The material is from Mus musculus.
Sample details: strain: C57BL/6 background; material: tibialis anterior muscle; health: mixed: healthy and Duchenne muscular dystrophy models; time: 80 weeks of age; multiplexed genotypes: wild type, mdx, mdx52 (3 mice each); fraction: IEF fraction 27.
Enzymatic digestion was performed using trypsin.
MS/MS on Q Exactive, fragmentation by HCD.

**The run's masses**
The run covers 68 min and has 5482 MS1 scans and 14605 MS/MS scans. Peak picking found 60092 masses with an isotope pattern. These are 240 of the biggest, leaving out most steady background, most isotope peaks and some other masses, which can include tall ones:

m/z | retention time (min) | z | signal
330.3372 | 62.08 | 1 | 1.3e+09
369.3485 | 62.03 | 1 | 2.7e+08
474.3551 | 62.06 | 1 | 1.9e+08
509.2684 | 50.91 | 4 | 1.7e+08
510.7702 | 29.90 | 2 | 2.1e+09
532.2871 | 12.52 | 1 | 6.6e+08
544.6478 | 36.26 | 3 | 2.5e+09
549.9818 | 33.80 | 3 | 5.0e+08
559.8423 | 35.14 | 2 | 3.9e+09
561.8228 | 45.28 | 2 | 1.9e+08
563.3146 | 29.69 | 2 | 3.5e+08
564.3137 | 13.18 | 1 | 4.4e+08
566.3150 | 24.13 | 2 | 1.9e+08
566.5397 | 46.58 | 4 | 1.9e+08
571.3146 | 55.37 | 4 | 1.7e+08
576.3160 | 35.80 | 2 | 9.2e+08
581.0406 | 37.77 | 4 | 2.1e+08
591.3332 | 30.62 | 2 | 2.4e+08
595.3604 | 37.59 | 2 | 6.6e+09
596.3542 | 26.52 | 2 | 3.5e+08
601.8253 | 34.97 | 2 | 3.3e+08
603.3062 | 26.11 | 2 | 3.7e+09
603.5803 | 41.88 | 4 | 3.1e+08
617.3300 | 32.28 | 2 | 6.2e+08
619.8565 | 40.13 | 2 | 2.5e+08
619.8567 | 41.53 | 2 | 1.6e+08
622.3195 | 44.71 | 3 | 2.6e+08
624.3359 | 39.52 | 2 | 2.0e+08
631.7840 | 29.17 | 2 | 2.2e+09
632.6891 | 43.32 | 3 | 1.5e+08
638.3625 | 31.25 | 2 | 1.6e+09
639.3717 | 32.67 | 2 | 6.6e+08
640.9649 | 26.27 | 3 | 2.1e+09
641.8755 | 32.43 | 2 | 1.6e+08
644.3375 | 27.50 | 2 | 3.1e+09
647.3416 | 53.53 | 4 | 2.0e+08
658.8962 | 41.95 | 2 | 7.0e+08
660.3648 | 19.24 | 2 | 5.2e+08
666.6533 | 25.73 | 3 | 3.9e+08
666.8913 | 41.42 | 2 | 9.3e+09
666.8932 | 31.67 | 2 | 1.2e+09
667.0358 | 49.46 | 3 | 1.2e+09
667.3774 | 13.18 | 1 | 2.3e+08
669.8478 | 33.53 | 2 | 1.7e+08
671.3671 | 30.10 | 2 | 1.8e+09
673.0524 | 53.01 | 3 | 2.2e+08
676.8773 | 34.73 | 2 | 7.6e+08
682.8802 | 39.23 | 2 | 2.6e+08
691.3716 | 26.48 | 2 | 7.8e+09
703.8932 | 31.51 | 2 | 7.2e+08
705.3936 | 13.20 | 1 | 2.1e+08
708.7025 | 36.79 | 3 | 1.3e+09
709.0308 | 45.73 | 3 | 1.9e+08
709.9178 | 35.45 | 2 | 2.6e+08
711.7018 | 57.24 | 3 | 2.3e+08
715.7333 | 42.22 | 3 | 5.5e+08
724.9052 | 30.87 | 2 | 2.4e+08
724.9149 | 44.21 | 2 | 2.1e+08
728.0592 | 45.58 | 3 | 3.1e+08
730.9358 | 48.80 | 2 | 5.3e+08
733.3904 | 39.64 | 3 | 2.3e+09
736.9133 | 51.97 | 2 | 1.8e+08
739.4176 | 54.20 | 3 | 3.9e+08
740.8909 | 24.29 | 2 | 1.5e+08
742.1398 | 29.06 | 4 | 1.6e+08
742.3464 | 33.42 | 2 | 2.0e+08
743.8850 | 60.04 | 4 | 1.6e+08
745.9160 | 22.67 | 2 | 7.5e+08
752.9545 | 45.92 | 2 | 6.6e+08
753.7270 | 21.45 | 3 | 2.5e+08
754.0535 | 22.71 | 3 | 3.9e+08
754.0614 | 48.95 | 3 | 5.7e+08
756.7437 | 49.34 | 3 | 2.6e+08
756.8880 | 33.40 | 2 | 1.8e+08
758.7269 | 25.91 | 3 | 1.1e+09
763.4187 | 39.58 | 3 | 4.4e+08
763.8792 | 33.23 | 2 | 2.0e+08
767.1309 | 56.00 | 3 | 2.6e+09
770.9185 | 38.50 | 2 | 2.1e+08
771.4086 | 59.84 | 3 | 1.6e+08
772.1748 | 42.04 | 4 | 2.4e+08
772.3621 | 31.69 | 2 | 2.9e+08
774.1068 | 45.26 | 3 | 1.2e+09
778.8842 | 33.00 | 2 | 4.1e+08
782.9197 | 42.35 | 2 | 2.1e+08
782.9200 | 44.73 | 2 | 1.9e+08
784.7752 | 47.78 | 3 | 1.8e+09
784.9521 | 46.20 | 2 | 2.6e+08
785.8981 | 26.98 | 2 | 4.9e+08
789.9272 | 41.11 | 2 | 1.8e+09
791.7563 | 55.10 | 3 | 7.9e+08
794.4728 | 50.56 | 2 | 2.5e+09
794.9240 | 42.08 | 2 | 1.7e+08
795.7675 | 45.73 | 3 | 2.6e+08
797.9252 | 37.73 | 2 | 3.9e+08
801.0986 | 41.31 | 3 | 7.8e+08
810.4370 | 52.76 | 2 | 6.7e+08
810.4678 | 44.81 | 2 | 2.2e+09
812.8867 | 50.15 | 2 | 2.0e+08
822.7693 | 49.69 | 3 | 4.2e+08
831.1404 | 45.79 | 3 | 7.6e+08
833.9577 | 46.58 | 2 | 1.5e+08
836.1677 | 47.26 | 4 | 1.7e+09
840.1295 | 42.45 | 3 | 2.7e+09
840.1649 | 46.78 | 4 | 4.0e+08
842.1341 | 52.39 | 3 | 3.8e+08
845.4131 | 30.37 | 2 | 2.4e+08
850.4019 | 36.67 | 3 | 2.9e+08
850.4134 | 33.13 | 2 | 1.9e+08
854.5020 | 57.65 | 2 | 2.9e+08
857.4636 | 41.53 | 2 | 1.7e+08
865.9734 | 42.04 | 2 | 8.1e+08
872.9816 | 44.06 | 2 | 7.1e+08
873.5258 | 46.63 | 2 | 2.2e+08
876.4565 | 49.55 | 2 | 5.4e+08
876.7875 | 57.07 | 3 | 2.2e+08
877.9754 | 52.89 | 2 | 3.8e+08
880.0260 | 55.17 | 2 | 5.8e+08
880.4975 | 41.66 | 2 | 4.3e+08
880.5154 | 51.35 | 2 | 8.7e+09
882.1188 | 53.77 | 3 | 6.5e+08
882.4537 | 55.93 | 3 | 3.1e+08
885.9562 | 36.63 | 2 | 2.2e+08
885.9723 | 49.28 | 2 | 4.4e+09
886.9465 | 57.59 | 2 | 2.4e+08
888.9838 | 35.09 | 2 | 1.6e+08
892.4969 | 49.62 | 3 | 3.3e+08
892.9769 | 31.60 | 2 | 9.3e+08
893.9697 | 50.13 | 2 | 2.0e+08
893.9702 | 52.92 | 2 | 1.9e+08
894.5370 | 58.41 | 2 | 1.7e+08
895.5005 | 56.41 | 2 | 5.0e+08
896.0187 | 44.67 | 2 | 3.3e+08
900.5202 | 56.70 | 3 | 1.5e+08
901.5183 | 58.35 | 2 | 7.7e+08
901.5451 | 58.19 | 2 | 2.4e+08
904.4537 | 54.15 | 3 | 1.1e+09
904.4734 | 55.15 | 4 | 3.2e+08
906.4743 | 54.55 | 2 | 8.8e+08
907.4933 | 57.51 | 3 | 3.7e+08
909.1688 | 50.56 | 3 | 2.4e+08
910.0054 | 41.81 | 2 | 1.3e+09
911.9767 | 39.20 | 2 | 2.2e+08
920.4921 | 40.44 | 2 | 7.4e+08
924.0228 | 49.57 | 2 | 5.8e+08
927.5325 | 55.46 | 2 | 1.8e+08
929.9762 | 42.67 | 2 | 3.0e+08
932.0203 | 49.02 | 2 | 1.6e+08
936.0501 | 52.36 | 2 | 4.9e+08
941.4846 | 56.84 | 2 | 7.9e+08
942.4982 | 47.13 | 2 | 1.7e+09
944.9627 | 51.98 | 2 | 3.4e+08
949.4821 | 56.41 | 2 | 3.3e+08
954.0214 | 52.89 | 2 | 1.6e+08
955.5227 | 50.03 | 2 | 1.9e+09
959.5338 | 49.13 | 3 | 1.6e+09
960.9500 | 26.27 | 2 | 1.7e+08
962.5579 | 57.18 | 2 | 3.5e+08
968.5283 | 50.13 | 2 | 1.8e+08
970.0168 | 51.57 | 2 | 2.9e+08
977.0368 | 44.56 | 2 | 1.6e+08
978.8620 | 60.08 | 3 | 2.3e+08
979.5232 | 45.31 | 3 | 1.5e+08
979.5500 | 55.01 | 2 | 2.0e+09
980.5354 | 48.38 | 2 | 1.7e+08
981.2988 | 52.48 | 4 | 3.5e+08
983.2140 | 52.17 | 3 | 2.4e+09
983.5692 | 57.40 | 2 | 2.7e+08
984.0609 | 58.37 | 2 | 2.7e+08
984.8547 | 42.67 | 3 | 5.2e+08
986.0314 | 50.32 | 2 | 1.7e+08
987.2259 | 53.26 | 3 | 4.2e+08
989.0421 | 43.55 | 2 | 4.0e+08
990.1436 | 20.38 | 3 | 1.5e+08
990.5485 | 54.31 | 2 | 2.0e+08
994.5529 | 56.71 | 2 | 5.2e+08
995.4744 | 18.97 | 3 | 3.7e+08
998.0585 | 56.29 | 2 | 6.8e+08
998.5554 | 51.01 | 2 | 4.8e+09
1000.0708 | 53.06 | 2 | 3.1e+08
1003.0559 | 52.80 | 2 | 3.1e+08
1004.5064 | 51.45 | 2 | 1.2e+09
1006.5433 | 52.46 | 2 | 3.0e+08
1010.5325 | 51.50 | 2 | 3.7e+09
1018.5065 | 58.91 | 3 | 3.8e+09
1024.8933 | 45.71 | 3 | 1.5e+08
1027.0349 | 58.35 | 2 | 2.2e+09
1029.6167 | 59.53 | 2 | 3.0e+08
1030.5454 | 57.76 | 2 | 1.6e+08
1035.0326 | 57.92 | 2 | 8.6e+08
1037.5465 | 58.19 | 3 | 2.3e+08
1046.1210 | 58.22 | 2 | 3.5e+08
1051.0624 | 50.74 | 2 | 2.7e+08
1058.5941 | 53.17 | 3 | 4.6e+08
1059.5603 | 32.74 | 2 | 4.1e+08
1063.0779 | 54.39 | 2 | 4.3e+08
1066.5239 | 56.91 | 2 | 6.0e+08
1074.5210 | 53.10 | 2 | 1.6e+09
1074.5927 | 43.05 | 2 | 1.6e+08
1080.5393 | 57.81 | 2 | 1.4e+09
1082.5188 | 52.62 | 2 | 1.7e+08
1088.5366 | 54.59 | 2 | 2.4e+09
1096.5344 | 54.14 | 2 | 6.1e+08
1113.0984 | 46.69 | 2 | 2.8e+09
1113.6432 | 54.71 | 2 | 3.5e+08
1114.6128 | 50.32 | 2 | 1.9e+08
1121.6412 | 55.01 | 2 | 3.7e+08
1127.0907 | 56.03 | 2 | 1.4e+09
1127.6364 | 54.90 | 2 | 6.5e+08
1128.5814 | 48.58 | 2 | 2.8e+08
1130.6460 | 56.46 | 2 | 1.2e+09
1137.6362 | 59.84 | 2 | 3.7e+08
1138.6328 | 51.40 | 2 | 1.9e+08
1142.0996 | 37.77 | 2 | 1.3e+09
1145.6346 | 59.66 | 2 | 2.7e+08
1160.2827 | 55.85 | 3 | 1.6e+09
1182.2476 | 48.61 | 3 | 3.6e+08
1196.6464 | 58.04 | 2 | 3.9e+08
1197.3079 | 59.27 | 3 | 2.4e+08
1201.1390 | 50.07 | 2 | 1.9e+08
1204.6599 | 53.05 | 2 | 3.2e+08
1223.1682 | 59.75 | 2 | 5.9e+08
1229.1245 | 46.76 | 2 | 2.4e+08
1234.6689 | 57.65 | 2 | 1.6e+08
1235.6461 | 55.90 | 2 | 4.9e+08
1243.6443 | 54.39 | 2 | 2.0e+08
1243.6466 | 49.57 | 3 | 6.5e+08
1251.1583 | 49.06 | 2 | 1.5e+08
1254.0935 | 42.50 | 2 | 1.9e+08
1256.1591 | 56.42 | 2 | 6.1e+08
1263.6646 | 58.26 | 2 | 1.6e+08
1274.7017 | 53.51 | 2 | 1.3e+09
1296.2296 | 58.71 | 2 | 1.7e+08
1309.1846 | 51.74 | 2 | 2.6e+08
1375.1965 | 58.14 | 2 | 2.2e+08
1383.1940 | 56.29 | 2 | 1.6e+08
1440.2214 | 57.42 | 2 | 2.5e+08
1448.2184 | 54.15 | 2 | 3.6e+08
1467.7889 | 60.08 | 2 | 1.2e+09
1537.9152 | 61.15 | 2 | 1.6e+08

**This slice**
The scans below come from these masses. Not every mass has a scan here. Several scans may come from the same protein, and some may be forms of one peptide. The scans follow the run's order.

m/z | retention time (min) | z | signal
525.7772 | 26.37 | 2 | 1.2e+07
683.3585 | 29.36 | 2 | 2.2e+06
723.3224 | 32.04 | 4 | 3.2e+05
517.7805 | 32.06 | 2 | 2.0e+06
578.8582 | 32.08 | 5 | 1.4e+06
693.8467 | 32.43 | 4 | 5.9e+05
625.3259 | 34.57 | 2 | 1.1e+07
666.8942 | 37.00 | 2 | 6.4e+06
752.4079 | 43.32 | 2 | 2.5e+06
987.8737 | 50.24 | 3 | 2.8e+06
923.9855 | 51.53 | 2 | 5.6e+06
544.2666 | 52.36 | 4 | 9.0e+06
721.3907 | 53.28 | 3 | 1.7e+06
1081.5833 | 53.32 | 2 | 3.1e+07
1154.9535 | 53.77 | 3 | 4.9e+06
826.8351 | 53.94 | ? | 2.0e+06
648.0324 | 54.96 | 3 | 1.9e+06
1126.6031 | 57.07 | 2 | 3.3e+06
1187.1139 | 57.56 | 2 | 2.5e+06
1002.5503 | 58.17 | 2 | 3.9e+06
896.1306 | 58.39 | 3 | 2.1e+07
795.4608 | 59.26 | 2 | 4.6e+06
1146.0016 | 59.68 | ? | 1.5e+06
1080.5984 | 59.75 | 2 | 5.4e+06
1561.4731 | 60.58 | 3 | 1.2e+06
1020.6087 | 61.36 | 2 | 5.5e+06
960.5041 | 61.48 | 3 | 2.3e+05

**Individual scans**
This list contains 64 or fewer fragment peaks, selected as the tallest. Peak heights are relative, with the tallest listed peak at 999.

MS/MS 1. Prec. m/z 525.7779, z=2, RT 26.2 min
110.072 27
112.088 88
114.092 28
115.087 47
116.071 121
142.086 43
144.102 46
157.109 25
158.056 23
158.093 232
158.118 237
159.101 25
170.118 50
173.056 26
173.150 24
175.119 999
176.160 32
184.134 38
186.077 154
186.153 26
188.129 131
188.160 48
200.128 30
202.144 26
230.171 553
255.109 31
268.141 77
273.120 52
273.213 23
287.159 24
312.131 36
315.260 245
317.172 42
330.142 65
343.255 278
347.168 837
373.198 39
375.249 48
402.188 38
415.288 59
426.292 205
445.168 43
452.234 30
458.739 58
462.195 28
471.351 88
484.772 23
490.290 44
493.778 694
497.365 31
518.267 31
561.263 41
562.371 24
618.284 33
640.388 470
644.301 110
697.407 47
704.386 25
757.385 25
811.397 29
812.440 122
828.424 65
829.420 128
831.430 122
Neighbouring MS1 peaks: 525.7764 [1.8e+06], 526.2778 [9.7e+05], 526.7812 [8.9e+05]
Interpretation: [TMT6plex]-LM[Oxidation]VDGDR - 0.99
From: Plastin-3 (Pls3, Q99K51)
Annotation: y1 (175.12); y3 (347.17); y4 (462.20); y5 (561.26); b1 (343.26); b2 (490.29); b4 (704.39); y1-H2O (157.11); y1-NH3 (158.09); y2-NH3 (273.12); y3-NH3 (330.14); y4-NH3 (445.17); y6-CH4SO (644.30); b2-CH4SO (426.29); b4-CH4SO (640.39); b5-CH4SO (697.41); b6-CH4SO (812.44); a1 (315.26); p-CH4SO(2+) (493.78); R-NH3 immonium (112.09); cleaved tag (230.17)

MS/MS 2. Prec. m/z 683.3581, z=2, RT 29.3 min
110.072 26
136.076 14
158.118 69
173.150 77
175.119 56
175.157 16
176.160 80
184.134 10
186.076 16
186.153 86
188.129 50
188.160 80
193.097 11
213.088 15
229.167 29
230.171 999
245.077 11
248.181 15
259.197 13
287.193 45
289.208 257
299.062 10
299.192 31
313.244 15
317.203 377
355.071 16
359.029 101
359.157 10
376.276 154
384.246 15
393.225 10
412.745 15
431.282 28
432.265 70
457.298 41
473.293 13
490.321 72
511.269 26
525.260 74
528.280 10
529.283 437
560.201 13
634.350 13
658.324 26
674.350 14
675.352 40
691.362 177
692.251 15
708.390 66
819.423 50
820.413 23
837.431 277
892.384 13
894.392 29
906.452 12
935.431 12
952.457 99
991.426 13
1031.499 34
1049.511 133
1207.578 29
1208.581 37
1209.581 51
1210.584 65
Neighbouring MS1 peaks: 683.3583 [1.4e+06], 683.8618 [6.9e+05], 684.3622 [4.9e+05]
Interpretation: [TMT6plex]-SPDEW[Dioxidation]NK[TMT6plex] - 0.90
From: AMP deaminase 1 (Ampd1, Q3V1D3)
Annotation: y1 (376.28); y2 (490.32); y3 (708.39); y4 (837.43); y5 (952.46); y6 (1049.51); y6(2+) (525.26); b1 (317.20); b3 (529.28); b4 (658.32); y2-NH3 (473.29); y3-NH3 (691.36); y4-H2O (819.42); y4-NH3 (820.41); y5-NH3 (935.43); y6-H2O (1031.50); b3-H2O (511.27); a1 (289.21); p-H2O(2+) (674.35); PD internal (213.09); DE internal (245.08); PDEW[Dioxidation] internal (560.20); cleaved tag (230.17)

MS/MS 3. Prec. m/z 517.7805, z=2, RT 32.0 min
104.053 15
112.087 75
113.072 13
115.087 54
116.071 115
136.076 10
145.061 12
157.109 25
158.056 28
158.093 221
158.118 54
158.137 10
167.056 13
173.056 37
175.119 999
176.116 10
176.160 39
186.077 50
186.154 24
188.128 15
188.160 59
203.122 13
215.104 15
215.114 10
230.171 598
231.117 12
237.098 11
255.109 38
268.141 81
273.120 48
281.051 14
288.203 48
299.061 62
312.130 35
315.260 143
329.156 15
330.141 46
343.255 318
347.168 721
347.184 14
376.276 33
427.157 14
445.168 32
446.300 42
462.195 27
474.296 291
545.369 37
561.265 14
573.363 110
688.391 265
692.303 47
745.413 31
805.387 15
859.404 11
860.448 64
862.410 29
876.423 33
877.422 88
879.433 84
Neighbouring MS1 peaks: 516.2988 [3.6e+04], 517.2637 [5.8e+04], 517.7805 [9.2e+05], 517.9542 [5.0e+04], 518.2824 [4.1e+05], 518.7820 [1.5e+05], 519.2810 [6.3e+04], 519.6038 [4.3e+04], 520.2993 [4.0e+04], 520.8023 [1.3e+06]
Compared with scan 1, this peptide measures about 15.99 Da lighter. Shared peaks include scan 1's b1, y1, y3, y4 and y5. Shifted by that mass: scan 1's b2 to 474.30, b4 to 688.39.
Interpretation: [TMT6plex]-LMVDGDR - 0.99
From: Plastin-3 (Pls3, Q99K51)
Annotation: y1 (175.12); y3 (347.17); y4 (462.20); y5 (561.27); y6 (692.30); b1 (343.26); b2 (474.30); b3 (573.36); b4 (688.39); b5 (745.41); b6 (860.45); y1-H2O (157.11); y1-NH3 (158.09); y2-NH3 (273.12); y3-H2O (329.16); y3-NH3 (330.14); y4-NH3 (445.17); a1 (315.26); a2 (446.30); a3 (545.37); DG-CO internal (145.06); DG internal (173.06); MV-CO internal (203.12); VD internal (215.10); MV internal (231.12); M immonium (104.05); R-NH3 immonium (112.09); cleaved tag (230.17)

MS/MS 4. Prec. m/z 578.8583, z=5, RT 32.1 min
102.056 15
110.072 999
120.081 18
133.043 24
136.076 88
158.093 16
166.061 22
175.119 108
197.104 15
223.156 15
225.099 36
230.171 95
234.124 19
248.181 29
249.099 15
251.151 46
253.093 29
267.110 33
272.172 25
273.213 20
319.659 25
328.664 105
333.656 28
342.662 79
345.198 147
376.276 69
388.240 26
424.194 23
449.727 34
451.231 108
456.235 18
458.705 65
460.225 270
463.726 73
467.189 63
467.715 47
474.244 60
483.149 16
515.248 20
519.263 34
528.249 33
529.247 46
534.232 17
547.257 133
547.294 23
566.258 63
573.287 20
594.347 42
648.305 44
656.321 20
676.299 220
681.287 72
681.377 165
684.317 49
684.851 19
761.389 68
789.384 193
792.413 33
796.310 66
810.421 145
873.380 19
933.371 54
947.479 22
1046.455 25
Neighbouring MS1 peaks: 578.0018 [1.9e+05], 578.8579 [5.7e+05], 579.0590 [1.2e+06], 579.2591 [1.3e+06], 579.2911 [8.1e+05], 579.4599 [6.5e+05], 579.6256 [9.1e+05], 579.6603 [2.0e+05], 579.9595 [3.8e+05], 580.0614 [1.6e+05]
Interpretation: [TMT6plex]-DDSHYSLC[Carbamidomethyl]HGDTAGVIHDN[Deamidated]DFER - 0.99
From: Protein phosphatase 1 regulatory subunit 3A (Ppp1r3a, Q99MR9)
Annotation: y1 (175.12); y3 (451.23); y4 (566.26); y5 (681.29); y6 (796.31); y7 (933.37); y7(2+) (467.19); y8 (1046.46); b1 (345.20); b2 (460.23); b3 (547.26); b4 (684.32); b4(2+) (342.66); b5(2+) (424.19); b14(2+) (873.38); y1-NH3 (158.09); b3-H2O (529.25); b4-H2O(2+) (333.66); b6-H2O(2+) (458.71); b7-H2O(2+) (515.25); a3 (519.26); a4 (656.32); SH-CO internal (197.10); IH-CO internal (223.16); SH internal (225.10); IH internal (251.15); HD internal (253.09); HDN[Deamidated]D internal (483.15); E immonium (102.06); H immonium (110.07); F immonium (120.08); C(cam) immonium (133.04); Y immonium (136.08); cleaved tag (230.17)

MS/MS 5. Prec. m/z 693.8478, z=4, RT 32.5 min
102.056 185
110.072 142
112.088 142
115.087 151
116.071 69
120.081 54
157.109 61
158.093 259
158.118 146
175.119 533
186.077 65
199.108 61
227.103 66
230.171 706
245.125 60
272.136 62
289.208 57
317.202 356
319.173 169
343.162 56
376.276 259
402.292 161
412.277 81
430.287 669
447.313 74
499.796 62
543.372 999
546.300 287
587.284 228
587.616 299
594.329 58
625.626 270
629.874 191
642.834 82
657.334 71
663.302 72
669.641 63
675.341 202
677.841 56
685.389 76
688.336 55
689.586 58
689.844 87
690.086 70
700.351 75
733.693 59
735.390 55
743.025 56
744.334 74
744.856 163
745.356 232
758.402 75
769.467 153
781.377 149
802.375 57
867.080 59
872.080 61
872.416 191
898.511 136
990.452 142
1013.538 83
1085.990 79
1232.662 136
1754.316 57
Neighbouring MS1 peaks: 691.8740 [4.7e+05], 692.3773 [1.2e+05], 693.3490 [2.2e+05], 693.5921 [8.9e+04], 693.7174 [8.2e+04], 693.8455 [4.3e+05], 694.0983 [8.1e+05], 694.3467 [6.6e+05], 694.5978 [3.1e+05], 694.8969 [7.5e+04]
Interpretation: [TMT6plex]-SLLPEEDRDNVREGEEENLGSR - 0.99
From: FHF complex subunit HOOK-interacting protein 1B (Fhip1b, Q3U2I3)
Annotation: y1 (175.12); y3 (319.17); y5 (546.30); y6 (675.34); y9 (990.45); y13(2+) (744.86); y14(2+) (802.38); y15(3+) (587.28); y16(3+) (625.63); b1 (317.20); b2 (430.29); b3 (543.37); b5 (769.47); b6 (898.51); b7 (1013.54); b9(2+) (642.83); b17(3+) (743.03); y1-H2O (157.11); y1-NH3 (158.09); y2-NH3 (245.13); y6-H2O (657.33); b2-H2O (412.28); a1 (289.21); a2 (402.29); p-NH3(4+) (689.59); PE-CO internal (199.11); PE internal (227.10); DR internal (272.14); E immonium (102.06); R-NH3 immonium (112.09); cleaved tag (230.17); y15(3+) 13C (587.62); y13(2+) 13C (745.36)

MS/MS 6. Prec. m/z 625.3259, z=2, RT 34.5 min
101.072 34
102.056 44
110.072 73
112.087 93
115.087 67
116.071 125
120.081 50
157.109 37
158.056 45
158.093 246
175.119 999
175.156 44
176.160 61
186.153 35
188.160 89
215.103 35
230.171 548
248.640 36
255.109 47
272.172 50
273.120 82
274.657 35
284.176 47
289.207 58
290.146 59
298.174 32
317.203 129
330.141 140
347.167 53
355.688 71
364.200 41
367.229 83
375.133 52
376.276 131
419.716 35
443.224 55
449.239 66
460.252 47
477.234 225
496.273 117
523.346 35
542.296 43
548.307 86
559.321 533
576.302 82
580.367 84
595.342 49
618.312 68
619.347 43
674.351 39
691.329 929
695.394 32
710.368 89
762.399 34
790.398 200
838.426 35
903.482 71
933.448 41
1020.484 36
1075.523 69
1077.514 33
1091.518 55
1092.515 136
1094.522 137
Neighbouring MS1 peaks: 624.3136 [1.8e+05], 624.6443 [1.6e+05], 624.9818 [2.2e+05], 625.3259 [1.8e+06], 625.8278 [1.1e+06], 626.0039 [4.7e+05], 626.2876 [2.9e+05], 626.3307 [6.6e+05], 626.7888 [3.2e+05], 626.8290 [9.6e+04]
Interpretation: [TMT6plex]-SC[Carbamidomethyl]VDVLGDR - 0.99
From: Complement component C9 (C9, P06683)
Annotation: y1 (175.12); y2 (290.15); y3 (347.17); y4 (460.25); y5 (559.32); y6 (674.35); y8 (933.45); b1 (317.20); b2 (477.23); b3 (576.30); b4 (691.33); b5 (790.40); b6 (903.48); b8 (1075.52); y1-H2O (157.11); y1-NH3 (158.09); y2-NH3 (273.12); y3-NH3 (330.14); y4-NH3 (443.22); y5-NH3 (542.30); a1 (289.21); a2 (449.24); a3 (548.31); a5 (762.40); VD internal (215.10); C[Carbamidomethyl]VD internal (375.13); R-NH3 immonium (112.09); cleaved tag (230.17)

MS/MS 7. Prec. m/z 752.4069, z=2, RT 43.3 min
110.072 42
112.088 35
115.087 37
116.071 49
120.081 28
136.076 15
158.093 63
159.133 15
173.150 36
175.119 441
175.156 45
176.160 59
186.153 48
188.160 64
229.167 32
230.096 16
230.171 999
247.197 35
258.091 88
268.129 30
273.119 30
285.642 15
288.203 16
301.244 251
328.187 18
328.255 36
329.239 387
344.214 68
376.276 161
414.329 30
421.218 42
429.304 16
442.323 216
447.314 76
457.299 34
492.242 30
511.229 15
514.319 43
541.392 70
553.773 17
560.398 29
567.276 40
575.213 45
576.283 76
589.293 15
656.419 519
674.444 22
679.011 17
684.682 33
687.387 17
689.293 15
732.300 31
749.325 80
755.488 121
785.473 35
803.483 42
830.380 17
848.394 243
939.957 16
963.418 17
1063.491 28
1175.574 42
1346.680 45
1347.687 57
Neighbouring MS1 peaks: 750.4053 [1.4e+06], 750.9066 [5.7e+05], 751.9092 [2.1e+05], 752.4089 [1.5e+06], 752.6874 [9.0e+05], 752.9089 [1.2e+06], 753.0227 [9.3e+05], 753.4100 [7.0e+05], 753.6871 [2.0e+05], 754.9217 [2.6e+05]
Interpretation: [TMT6plex]-VLVDVPC[Carbamidomethyl]TTDR - 0.99
From: 5-cytosine rRNA methyltransferase NSUN4 (Nsun4, Q9CZ57)
Annotation: y1 (175.12); y4 (492.24); y6 (749.33); y7 (848.39); y8 (963.42); y10 (1175.57); b1 (329.24); b2 (442.32); b3 (541.39); b4 (656.42); b5 (755.49); y1-NH3 (158.09); y2-NH3 (273.12); y6-NH3 (732.30); y7-H2O (830.38); a1 (301.24); a2 (414.33); PC[Carbamidomethyl]-CO internal (230.10); PC[Carbamidomethyl] internal (258.09); LVD internal (328.19); PC[Carbamidomethyl]TTD internal (575.21); R-NH3 immonium (112.09); cleaved tag (230.17)

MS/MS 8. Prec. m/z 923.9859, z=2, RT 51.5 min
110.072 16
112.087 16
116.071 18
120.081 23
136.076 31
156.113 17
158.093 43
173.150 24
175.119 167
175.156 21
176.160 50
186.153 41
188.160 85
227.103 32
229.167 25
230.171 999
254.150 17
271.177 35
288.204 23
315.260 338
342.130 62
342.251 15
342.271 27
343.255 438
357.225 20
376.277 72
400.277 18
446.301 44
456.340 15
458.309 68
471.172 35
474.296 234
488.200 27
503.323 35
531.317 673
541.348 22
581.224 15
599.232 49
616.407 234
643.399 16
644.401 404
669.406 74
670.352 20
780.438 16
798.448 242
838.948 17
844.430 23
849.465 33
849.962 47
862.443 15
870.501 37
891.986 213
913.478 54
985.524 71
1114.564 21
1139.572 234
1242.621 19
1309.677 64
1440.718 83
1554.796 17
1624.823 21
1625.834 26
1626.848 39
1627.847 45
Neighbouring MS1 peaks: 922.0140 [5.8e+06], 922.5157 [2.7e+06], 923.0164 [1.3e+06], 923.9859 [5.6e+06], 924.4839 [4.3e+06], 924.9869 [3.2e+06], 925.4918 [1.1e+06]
Interpretation: [TMT6plex]-IMGIPEDEQM[Oxidation]GLLR - 0.99
From: Myosin-9 (Myh9, Q8VDD5)
Annotation: y1 (175.12); y2 (288.20); y4 (458.31); y7 (862.44); b1 (343.26); b2 (474.30); b3 (531.32); b4 (644.40); b6 (870.50); b7 (985.52); b8 (1114.56); b9 (1242.62); y1-NH3 (158.09); y2-NH3 (271.18); y5-CH4SO (541.35); y6-CH4SO (669.41); y7-CH4SO (798.45); y7-H2O (844.43); y8-CH4SO (913.48); y10-CH4SO (1139.57); y12-CH4SO (1309.68); y13-CH4SO (1440.72); a1 (315.26); a2 (446.30); a3 (503.32); a4 (616.41); p-CH4SO(2+) (891.99); PE internal (227.10); PED internal (342.13); PEDE internal (471.17); PEDEQ internal (599.23); R-NH3 immonium (112.09); cleaved tag (230.17)

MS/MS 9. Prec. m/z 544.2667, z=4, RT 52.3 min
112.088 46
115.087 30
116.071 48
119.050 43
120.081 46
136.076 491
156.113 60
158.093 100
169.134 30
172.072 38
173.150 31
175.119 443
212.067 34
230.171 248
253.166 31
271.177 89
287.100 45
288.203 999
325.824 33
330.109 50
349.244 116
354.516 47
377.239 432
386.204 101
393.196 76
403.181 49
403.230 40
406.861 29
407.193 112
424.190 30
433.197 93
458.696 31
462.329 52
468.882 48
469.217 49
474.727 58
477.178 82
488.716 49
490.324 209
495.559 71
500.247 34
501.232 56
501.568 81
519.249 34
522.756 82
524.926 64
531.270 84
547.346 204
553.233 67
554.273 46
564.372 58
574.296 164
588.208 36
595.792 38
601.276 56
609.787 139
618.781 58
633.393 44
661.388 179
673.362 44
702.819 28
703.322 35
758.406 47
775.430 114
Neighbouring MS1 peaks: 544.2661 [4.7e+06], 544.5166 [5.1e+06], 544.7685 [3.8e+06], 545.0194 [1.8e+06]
Interpretation: [TMT6plex]-FLGNNYLEEGPVGNDIR, carrying a calcium ion in place of two protons (+37.947 Da) at an undetermined site - 0.90
From: AMP deaminase 1 (Ampd1, Q3V1D3)
Annotation: y1 (175.12); y2 (288.20); y3 (403.23); y5 (574.30); y6 (673.36); y11(2+) (618.78); b1 (377.24); b2 (490.32); b3 (547.35); b4 (661.39); b5 (775.43); y1-NH3 (158.09); y2-NH3 (271.18); y3-NH3 (386.20); y4-NH3 (500.25); y9-H2O(2+) (488.72); y10-H2O(2+) (553.23); b5-NH3 (758.41); a1 (349.24); a2 (462.33); a4 (633.39); GN internal (172.07); GND internal (287.10); R-NH3 immonium (112.09); F immonium (120.08); Y immonium (136.08); cleaved tag (230.17)

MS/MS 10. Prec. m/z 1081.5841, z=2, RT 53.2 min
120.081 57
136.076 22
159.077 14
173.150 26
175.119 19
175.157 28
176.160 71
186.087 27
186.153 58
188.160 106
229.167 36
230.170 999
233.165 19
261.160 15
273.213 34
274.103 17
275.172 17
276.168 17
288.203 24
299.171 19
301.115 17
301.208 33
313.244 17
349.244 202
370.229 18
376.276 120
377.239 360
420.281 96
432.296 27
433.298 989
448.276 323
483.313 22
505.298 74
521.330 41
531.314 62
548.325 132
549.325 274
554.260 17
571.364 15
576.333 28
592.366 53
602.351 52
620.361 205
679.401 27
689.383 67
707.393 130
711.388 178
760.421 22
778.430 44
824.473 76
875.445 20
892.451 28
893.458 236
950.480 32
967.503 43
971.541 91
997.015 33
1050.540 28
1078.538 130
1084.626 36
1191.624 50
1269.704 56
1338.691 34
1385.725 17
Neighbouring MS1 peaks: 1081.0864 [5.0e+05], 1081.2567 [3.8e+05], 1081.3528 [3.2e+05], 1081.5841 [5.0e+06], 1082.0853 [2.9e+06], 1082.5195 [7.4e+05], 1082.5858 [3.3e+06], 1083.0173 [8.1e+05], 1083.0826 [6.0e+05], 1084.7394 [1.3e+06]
Interpretation: [TMT6plex]-FATASADGQIFIYDGK[TMT6plex] - 0.99
From: WD repeat-containing protein 1 (Wdr1, O88342)
Annotation: y1 (376.28); y2 (433.30); y3 (548.33); y4 (711.39); y5 (824.47); y6 (971.54); y7 (1084.63); y9 (1269.70); b1 (377.24); b2 (448.28); b3 (549.33); b4 (620.36); b5 (707.39); b6 (778.43); b7 (893.46); b8 (950.48); b9 (1078.54); b10 (1191.62); b11 (1338.69); b3-H2O (531.31); b4-H2O (602.35); b5-H2O (689.38); b6-H2O (760.42); b7-H2O (875.45); a1 (349.24); a2 (420.28); a3 (521.33); a4 (592.37); a5 (679.40); a9 (1050.54); AS internal (159.08); GQ internal (186.09); IF-CO internal (233.17); IF internal (261.16); SAD internal (274.10); GQI internal (299.17); DGQ internal (301.12); F immonium (120.08); Y immonium (136.08); cleaved tag (230.17)

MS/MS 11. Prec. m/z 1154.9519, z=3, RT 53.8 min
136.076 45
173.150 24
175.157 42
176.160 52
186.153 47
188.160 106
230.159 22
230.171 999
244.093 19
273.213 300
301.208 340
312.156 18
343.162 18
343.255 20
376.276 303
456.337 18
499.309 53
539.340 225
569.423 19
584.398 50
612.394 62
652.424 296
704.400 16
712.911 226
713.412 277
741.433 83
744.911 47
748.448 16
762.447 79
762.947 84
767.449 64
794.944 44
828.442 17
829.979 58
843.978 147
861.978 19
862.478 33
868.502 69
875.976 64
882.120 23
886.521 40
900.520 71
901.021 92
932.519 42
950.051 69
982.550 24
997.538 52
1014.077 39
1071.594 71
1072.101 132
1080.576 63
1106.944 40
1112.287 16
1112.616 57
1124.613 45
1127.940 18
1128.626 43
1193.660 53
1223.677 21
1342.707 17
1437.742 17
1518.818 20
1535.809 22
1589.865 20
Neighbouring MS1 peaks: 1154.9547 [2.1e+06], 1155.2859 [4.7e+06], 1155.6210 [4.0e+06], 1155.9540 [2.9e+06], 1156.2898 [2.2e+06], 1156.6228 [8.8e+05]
Interpretation: [TMT6plex]-APTIEQM[Oxidation]K[TMT6plex]DVYIVQDLM[Oxidation]ETDLYK[TMT6plex] - 0.99
From: Mitogen-activated protein kinase 1 (Mapk1, P63085)
Annotation: y1 (376.28); y2 (539.34); y3 (652.42); y4 (767.45); y5 (868.50); y6 (997.54); b1 (301.21); b3 (499.31); b4 (612.39); b5 (741.43); b9(2+) (744.91); b11(2+) (875.98); b12(2+) (932.52); y7-CH4SO (1080.58); y8-CH4SO (1193.66); y11-CH4SO (1535.81); a1 (273.21); a4 (584.40); VQD internal (343.16); Y immonium (136.08); cleaved tag (230.17)

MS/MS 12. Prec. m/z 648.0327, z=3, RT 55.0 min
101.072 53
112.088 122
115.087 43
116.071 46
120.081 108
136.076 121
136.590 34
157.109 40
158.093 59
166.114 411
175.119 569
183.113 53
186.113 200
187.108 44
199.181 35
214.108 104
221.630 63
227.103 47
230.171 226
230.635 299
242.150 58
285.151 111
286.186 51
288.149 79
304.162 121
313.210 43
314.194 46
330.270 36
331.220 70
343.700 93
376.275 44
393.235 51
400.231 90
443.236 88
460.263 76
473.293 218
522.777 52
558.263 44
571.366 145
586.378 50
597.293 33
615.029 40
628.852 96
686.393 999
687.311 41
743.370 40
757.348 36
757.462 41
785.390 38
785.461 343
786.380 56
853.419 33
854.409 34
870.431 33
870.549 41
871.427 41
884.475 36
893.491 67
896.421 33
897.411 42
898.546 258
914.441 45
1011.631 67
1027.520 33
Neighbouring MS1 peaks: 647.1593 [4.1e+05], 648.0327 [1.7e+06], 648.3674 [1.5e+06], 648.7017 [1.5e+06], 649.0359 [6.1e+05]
Interpretation: [TMT6plex]-LK[Succinyl]DVLLQVEDERR - 0.90
From: Myosin-9 (Myh9, Q8VDD5)
Annotation: y1 (175.12); y2 (331.22); y2(2+) (166.11); y3 (460.26); y3(2+) (230.64); y4(2+) (288.15); y8(2+) (522.78); y10(2+) (628.85); b2 (571.37); b2(2+) (286.19); b3 (686.39); b3(2+) (343.70); b4 (785.46); b4(2+) (393.24); b5 (898.55); b6 (1011.63); y1-H2O (157.11); y1-NH3 (158.09); y2-H2O (313.21); y2-NH3 (314.19); y3-NH3 (443.24); y3-H2O(2+) (221.63); y4-NH3 (558.26); y5-NH3 (687.31); y6-H2O (785.39); y6-NH3 (786.38); y7-NH3 (914.44); y8-NH3 (1027.52); a4 (757.46); a5 (870.55); LQ internal (242.15); Q immonium (101.07); R-NH3 immonium (112.09); cleaved tag (230.17)

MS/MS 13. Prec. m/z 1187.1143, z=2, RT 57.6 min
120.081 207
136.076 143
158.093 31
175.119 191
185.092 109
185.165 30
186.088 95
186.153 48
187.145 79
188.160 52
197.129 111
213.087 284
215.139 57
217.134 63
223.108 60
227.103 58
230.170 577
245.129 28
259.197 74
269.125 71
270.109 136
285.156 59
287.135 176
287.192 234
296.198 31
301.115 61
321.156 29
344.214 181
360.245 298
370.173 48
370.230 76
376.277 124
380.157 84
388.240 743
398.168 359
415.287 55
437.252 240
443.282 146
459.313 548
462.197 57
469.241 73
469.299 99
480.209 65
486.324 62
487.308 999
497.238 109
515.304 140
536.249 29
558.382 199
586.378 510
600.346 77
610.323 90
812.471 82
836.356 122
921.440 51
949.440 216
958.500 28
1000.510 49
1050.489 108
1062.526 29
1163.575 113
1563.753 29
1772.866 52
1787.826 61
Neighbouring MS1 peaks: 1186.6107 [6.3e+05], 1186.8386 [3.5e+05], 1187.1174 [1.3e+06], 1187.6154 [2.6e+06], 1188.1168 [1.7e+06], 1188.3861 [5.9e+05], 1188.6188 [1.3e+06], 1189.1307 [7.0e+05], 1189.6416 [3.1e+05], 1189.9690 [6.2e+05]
Interpretation: [TMT6plex]-GTVVPEPFSTESFTLDVYR - 0.90
From: UDP-N-acetylglucosamine transferase subunit ALG13 (Glt28d2, Q8BML3)
Annotation: y1 (175.12); y3 (437.25); y8 (1000.51); b1 (287.19); b2 (388.24); b3 (487.31); b4 (586.38); b6 (812.47); y1-NH3 (158.09); y2-NH3 (321.16); b2-H2O (370.23); b3-H2O (469.30); a1 (259.20); a2 (360.25); a3 (459.31); a4 (558.38); TL-CO internal (187.15); VP internal (197.13); TL internal (215.14); PF-CO internal (217.13); PE internal (227.10); PF internal (245.13); VVP internal (296.20); F immonium (120.08); Y immonium (136.08); cleaved tag (230.17)

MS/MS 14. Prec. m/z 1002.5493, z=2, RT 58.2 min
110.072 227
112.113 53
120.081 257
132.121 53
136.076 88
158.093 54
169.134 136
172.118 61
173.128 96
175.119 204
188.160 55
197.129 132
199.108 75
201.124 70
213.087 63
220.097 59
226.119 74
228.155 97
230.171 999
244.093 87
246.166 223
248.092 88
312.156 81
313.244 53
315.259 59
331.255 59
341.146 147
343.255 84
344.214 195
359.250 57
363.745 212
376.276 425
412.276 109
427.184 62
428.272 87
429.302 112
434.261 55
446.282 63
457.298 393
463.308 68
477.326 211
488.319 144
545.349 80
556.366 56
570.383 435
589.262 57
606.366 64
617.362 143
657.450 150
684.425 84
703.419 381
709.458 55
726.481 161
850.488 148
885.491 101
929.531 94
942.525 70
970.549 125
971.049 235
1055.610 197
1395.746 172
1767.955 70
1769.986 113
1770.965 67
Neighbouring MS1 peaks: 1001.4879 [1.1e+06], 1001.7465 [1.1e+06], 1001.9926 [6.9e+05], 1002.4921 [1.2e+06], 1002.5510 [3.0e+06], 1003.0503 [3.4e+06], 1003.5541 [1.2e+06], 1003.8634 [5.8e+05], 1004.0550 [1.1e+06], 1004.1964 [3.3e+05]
Interpretation: unassigned

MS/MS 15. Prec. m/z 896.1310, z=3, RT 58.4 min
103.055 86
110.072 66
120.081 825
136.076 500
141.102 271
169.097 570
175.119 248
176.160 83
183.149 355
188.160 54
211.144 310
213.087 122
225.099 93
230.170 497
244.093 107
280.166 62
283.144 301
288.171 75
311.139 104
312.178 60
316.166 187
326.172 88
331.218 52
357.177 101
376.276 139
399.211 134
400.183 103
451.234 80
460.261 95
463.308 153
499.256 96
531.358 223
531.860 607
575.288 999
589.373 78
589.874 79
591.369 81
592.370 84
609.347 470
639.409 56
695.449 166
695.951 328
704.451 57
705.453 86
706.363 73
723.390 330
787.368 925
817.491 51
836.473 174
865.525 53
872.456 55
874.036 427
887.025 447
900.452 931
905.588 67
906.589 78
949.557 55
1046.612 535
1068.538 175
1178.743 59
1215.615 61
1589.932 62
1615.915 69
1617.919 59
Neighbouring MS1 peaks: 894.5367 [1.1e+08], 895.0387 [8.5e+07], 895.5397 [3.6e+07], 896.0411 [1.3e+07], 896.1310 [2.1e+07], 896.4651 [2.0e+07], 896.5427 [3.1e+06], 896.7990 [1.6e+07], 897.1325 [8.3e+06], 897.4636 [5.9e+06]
Interpretation: [TMT6plex]-TEDPDLPAFYFDPLINPISHR - 0.99
From: Pre-mRNA-processing-splicing factor 8 (Prpf8, Q99PV0)
Annotation: y1 (175.12); y2 (312.18); y3 (399.21); y5 (609.35); y6 (723.39); y7 (836.47); y8 (949.56); y9 (1046.61); b1 (331.22); b2 (460.26); b3 (575.29); b5 (787.37); b6 (900.45); b8 (1068.54); b9 (1215.62); y6-NH3 (706.36); a6 (872.46); PA-CO internal (141.10); PA internal (169.10); LP-CO internal (183.15); LP internal (211.14); DP internal (213.09); SH internal (225.10); FY-CO internal (283.14); FY internal (311.14); PAF internal (316.17); PDL internal (326.17); H immonium (110.07); F immonium (120.08); Y immonium (136.08); cleaved tag (230.17)

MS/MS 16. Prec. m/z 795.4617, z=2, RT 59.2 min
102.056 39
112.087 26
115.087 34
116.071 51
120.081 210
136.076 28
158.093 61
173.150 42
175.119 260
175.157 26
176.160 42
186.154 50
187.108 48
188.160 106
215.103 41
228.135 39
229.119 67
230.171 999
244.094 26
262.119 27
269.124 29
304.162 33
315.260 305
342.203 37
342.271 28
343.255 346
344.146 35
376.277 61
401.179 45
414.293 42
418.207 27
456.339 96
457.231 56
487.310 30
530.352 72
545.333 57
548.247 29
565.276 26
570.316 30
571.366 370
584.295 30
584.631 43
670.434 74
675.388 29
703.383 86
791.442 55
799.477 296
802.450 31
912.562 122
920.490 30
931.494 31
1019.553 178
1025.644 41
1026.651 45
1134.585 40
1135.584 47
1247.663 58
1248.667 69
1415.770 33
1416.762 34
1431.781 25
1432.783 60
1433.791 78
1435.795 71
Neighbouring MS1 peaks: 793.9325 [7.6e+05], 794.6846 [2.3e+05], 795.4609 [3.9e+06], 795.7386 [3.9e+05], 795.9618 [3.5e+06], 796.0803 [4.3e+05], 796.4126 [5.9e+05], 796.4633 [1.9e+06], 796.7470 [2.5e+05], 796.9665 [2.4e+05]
Interpretation: [TMT6plex]-ILDVEIIFNER - 0.99
From: RNA binding protein fox-1 homolog 1 (Rbfox1, Q9JJ43) (or a close relative)
Annotation: y1 (175.12); y2 (304.16); y3 (418.21); y4 (565.28); y6 (791.44); y7 (920.49); y8 (1019.55); y9 (1134.59); y10 (1247.66); b1 (343.26); b2 (456.34); b3 (571.37); b4 (670.43); b5 (799.48); b6 (912.56); b7 (1025.64); y1-NH3 (158.09); y3-NH3 (401.18); y4-NH3 (548.25); a1 (315.26); DV-CO internal (187.11); DV internal (215.10); LD internal (229.12); NE internal (244.09); FN internal (262.12); VEI internal (342.20); DVE internal (344.15); LDVE internal (457.23); E immonium (102.06); R-NH3 immonium (112.09); F immonium (120.08); cleaved tag (230.17); b7 13C (1026.65); y9 13C (1135.58); y10 13C (1248.67)

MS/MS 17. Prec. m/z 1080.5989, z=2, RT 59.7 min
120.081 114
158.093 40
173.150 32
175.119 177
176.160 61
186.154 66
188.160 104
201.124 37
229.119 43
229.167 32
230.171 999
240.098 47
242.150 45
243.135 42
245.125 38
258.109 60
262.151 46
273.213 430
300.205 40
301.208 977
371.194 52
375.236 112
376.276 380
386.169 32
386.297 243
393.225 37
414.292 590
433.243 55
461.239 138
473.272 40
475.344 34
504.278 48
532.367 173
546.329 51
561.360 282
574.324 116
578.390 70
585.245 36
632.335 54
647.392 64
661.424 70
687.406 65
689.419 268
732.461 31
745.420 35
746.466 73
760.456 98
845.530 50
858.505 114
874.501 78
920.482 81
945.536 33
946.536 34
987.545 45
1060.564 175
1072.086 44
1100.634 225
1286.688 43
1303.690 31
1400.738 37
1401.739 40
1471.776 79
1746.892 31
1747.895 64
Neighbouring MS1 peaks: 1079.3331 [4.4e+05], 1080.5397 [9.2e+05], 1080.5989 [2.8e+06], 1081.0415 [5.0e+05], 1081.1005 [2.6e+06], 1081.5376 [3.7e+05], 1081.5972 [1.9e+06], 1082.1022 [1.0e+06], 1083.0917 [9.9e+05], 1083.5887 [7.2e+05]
Interpretation: [TMT6plex]-AIFQANADLELLQELSR - 0.99
From: Protein phosphatase 1 regulatory subunit 3A (Ppp1r3a, Q99MR9)
Annotation: y1 (175.12); y2 (262.15); y3 (375.24); y4 (504.28); y5 (632.34); y6 (745.42); y7 (858.51); y8 (987.55); y9 (1100.63); y11 (1286.69); y12 (1400.74); y13 (1471.78); y15 (1746.89); b1 (301.21); b2 (414.29); b3 (561.36); b4 (689.42); b5 (760.46); b6 (874.50); b7 (945.54); b8 (1060.56); y1-NH3 (158.09); y2-NH3 (245.13); a1 (273.21); a2 (386.30); a4 (661.42); a5 (732.46); p-NH3(2+) (1072.09); LS internal (201.12); DL internal (229.12); QE-H2O internal (240.10); LQ internal (242.15); LE internal (243.14); QE internal (258.11); LQE internal (371.19); F immonium (120.08); cleaved tag (230.17); b7 13C (946.54); y12 13C (1401.74); y15 13C (1747.90)

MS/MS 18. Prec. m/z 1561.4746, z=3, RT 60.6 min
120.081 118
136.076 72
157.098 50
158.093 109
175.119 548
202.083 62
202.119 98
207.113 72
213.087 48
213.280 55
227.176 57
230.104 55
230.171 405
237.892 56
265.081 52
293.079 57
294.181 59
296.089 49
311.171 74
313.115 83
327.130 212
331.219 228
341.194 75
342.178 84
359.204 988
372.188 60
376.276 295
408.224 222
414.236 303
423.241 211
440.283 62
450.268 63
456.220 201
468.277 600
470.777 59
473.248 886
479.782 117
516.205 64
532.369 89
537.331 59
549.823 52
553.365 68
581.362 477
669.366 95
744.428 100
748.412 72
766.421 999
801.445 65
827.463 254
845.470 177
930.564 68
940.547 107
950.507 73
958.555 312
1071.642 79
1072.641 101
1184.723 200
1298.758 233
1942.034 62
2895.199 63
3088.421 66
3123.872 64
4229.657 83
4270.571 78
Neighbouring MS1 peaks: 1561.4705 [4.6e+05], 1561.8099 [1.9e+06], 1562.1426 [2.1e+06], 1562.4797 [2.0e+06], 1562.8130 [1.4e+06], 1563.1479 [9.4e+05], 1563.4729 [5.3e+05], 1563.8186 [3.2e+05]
Interpretation: [TMT6plex]-THLYTLILNPDNSFEILVDQSVVNSGNLLNDM[Oxidation]TPPVNPSR - 0.90
From: Calnexin (Canx, P35564)
Annotation: y1 (175.12); y3 (359.20); y4 (473.25); y6 (669.37); y7 (766.42); b1 (331.22); b2 (468.28); b3 (581.36); b4 (744.43); b5 (845.47); b5(2+) (423.24); b6 (958.56); b6(2+) (479.78); b7 (1071.64); b8 (1184.72); b9 (1298.76); y1-NH3 (158.09); y3-H2O (341.19); y3-NH3 (342.18); y4-NH3 (456.22); y7-H2O (748.41); y9-CH4SO (950.51); b2-H2O (450.27); b5-H2O (827.46); b5-H2O(2+) (414.24); b6-H2O (940.55); b6-H2O(2+) (470.78); a2 (440.28); a3 (553.37); a6 (930.56); NS internal (202.08); PD internal (213.09); LI internal (227.18); PPV internal (294.18); PVN internal (311.17); NPD internal (327.13); SGNL internal (372.19); PPVN internal (408.22); F immonium (120.08); Y immonium (136.08); cleaved tag (230.17); b7 13C (1072.64)

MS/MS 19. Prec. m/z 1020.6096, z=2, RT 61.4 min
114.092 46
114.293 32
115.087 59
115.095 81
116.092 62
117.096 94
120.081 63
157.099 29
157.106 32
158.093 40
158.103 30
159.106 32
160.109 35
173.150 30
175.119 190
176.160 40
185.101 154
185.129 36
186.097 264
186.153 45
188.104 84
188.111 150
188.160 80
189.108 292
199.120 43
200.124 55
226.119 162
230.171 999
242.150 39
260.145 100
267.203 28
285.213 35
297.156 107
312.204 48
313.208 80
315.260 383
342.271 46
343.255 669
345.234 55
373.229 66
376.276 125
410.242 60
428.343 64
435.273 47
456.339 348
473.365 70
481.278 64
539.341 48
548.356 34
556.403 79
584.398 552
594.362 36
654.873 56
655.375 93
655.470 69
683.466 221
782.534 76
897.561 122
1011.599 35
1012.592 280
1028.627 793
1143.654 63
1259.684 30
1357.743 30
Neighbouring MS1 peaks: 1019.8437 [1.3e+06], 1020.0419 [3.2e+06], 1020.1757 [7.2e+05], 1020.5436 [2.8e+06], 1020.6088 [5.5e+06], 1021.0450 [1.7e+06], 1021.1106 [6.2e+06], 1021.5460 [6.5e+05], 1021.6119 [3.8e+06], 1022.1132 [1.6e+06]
Interpretation: [TMT6plex]-LLQVVDDPQALAIFLR - 0.99
From: Glutamate-rich WD repeat-containing protein 1 (Grwd1, Q810D6)
Annotation: y1 (175.12); y3 (435.27); y4 (548.36); y9 (1028.63); y10 (1143.65); y12 (1357.74); b1 (343.26); b2 (456.34); b3 (584.40); b4 (683.47); b5 (782.53); b6 (897.56); b7 (1012.59); y1-NH3 (158.09); a1 (315.26); a2 (428.34); a3 (556.40); a4 (655.47); p-H2O(2+) (1011.60); AL internal (185.13); PQ internal (226.12); LQ internal (242.15); PQA internal (297.16); PQAL internal (410.24); PQALA internal (481.28); PQALAI internal (594.36); F immonium (120.08); cleaved tag (230.17)

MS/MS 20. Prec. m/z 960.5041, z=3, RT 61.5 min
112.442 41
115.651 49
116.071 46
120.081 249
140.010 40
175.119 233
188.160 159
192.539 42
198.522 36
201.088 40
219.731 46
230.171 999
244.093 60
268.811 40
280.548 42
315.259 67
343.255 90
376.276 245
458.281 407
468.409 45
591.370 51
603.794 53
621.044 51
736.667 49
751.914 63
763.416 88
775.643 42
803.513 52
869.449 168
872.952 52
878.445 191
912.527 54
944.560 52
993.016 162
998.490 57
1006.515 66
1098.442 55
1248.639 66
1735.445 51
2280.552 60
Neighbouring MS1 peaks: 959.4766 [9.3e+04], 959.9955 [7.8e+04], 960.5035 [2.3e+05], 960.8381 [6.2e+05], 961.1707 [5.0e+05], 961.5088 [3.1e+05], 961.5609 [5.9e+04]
Interpretation: none found

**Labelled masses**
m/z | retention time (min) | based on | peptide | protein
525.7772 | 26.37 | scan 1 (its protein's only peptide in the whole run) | [TMT6plex]-LM[Oxidation]VDGDR | Pls3 (rests on one peptide)
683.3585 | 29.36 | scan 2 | [TMT6plex]-SPDEW[Dioxidation]NK[TMT6plex] | Ampd1
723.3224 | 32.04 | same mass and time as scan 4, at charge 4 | [TMT6plex]-DDSHYSLC[Carbamidomethyl]HGDTAGVIHDN[Deamidated]DFER | Ppp1r3a
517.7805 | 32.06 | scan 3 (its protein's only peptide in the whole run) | [TMT6plex]-LMVDGDR | Pls3 (rests on one peptide)
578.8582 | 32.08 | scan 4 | [TMT6plex]-DDSHYSLC[Carbamidomethyl]HGDTAGVIHDN[Deamidated]DFER | Ppp1r3a
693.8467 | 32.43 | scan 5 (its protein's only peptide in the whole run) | [TMT6plex]-SLLPEEDRDNVREGEEENLGSR | Fhip1b (rests on one peptide)
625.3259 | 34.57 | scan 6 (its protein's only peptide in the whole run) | [TMT6plex]-SC[Carbamidomethyl]VDVLGDR | C9 (rests on one peptide)
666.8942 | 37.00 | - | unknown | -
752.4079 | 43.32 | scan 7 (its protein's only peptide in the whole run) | [TMT6plex]-VLVDVPC[Carbamidomethyl]TTDR | Nsun4 (rests on one peptide)
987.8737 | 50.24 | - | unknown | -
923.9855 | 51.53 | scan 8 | [TMT6plex]-IMGIPEDEQM[Oxidation]GLLR | Myh9
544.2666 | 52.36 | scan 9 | [TMT6plex]-FLGNNYLEEGPVGNDIR with a calcium ion in place of two protons (+37.947 Da) (unlocalised) | Ampd1
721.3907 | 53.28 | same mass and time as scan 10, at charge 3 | [TMT6plex]-FATASADGQIFIYDGK[TMT6plex] | Wdr1
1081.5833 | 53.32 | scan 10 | [TMT6plex]-FATASADGQIFIYDGK[TMT6plex] | Wdr1
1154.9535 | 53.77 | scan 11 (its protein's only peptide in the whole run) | [TMT6plex]-APTIEQM[Oxidation]K[TMT6plex]DVYIVQDLM[Oxidation]ETDLYK[TMT6plex] | Mapk1 (rests on one peptide)
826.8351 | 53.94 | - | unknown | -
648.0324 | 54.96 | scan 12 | [TMT6plex]-LK[Succinyl]DVLLQVEDERR | Myh9
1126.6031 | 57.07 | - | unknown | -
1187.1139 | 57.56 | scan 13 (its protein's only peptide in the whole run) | [TMT6plex]-GTVVPEPFSTESFTLDVYR | Glt28d2 (rests on one peptide)
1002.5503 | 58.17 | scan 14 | unknown | -
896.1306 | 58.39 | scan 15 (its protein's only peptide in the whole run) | [TMT6plex]-TEDPDLPAFYFDPLINPISHR | Prpf8 (rests on one peptide)
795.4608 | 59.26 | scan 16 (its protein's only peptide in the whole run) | [TMT6plex]-ILDVEIIFNER | Rbfox1 (or a close relative) (rests on one peptide)
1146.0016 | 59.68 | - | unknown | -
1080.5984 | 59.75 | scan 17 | [TMT6plex]-AIFQANADLELLQELSR | Ppp1r3a
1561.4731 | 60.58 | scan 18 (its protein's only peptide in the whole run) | [TMT6plex]-THLYTLILNPDNSFEILVDQSVVNSGNLLNDM[Oxidation]TPPVNPSR | Canx (rests on one peptide)
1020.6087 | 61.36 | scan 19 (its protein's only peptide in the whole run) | [TMT6plex]-LLQVVDDPQALAIFLR | Grwd1 (rests on one peptide)
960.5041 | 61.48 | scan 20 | unknown | -

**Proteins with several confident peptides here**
- Scans 2 and 9: 2 peptides of AMP deaminase 1 (Ampd1, Q3V1D3). These scans cover residues 430-436 and 698-714 of its 745 residues.
- Scans 4 and 17: 2 peptides of Protein phosphatase 1 regulatory subunit 3A (Ppp1r3a, Q99MR9). These scans cover residues 758-780 and 851-867 of its 1089 residues.
- Scans 8 and 12: 2 peptides of Myosin-9 (Myh9, Q8VDD5). These scans cover residues 328-341 and 1844-1856 of its 1960 residues.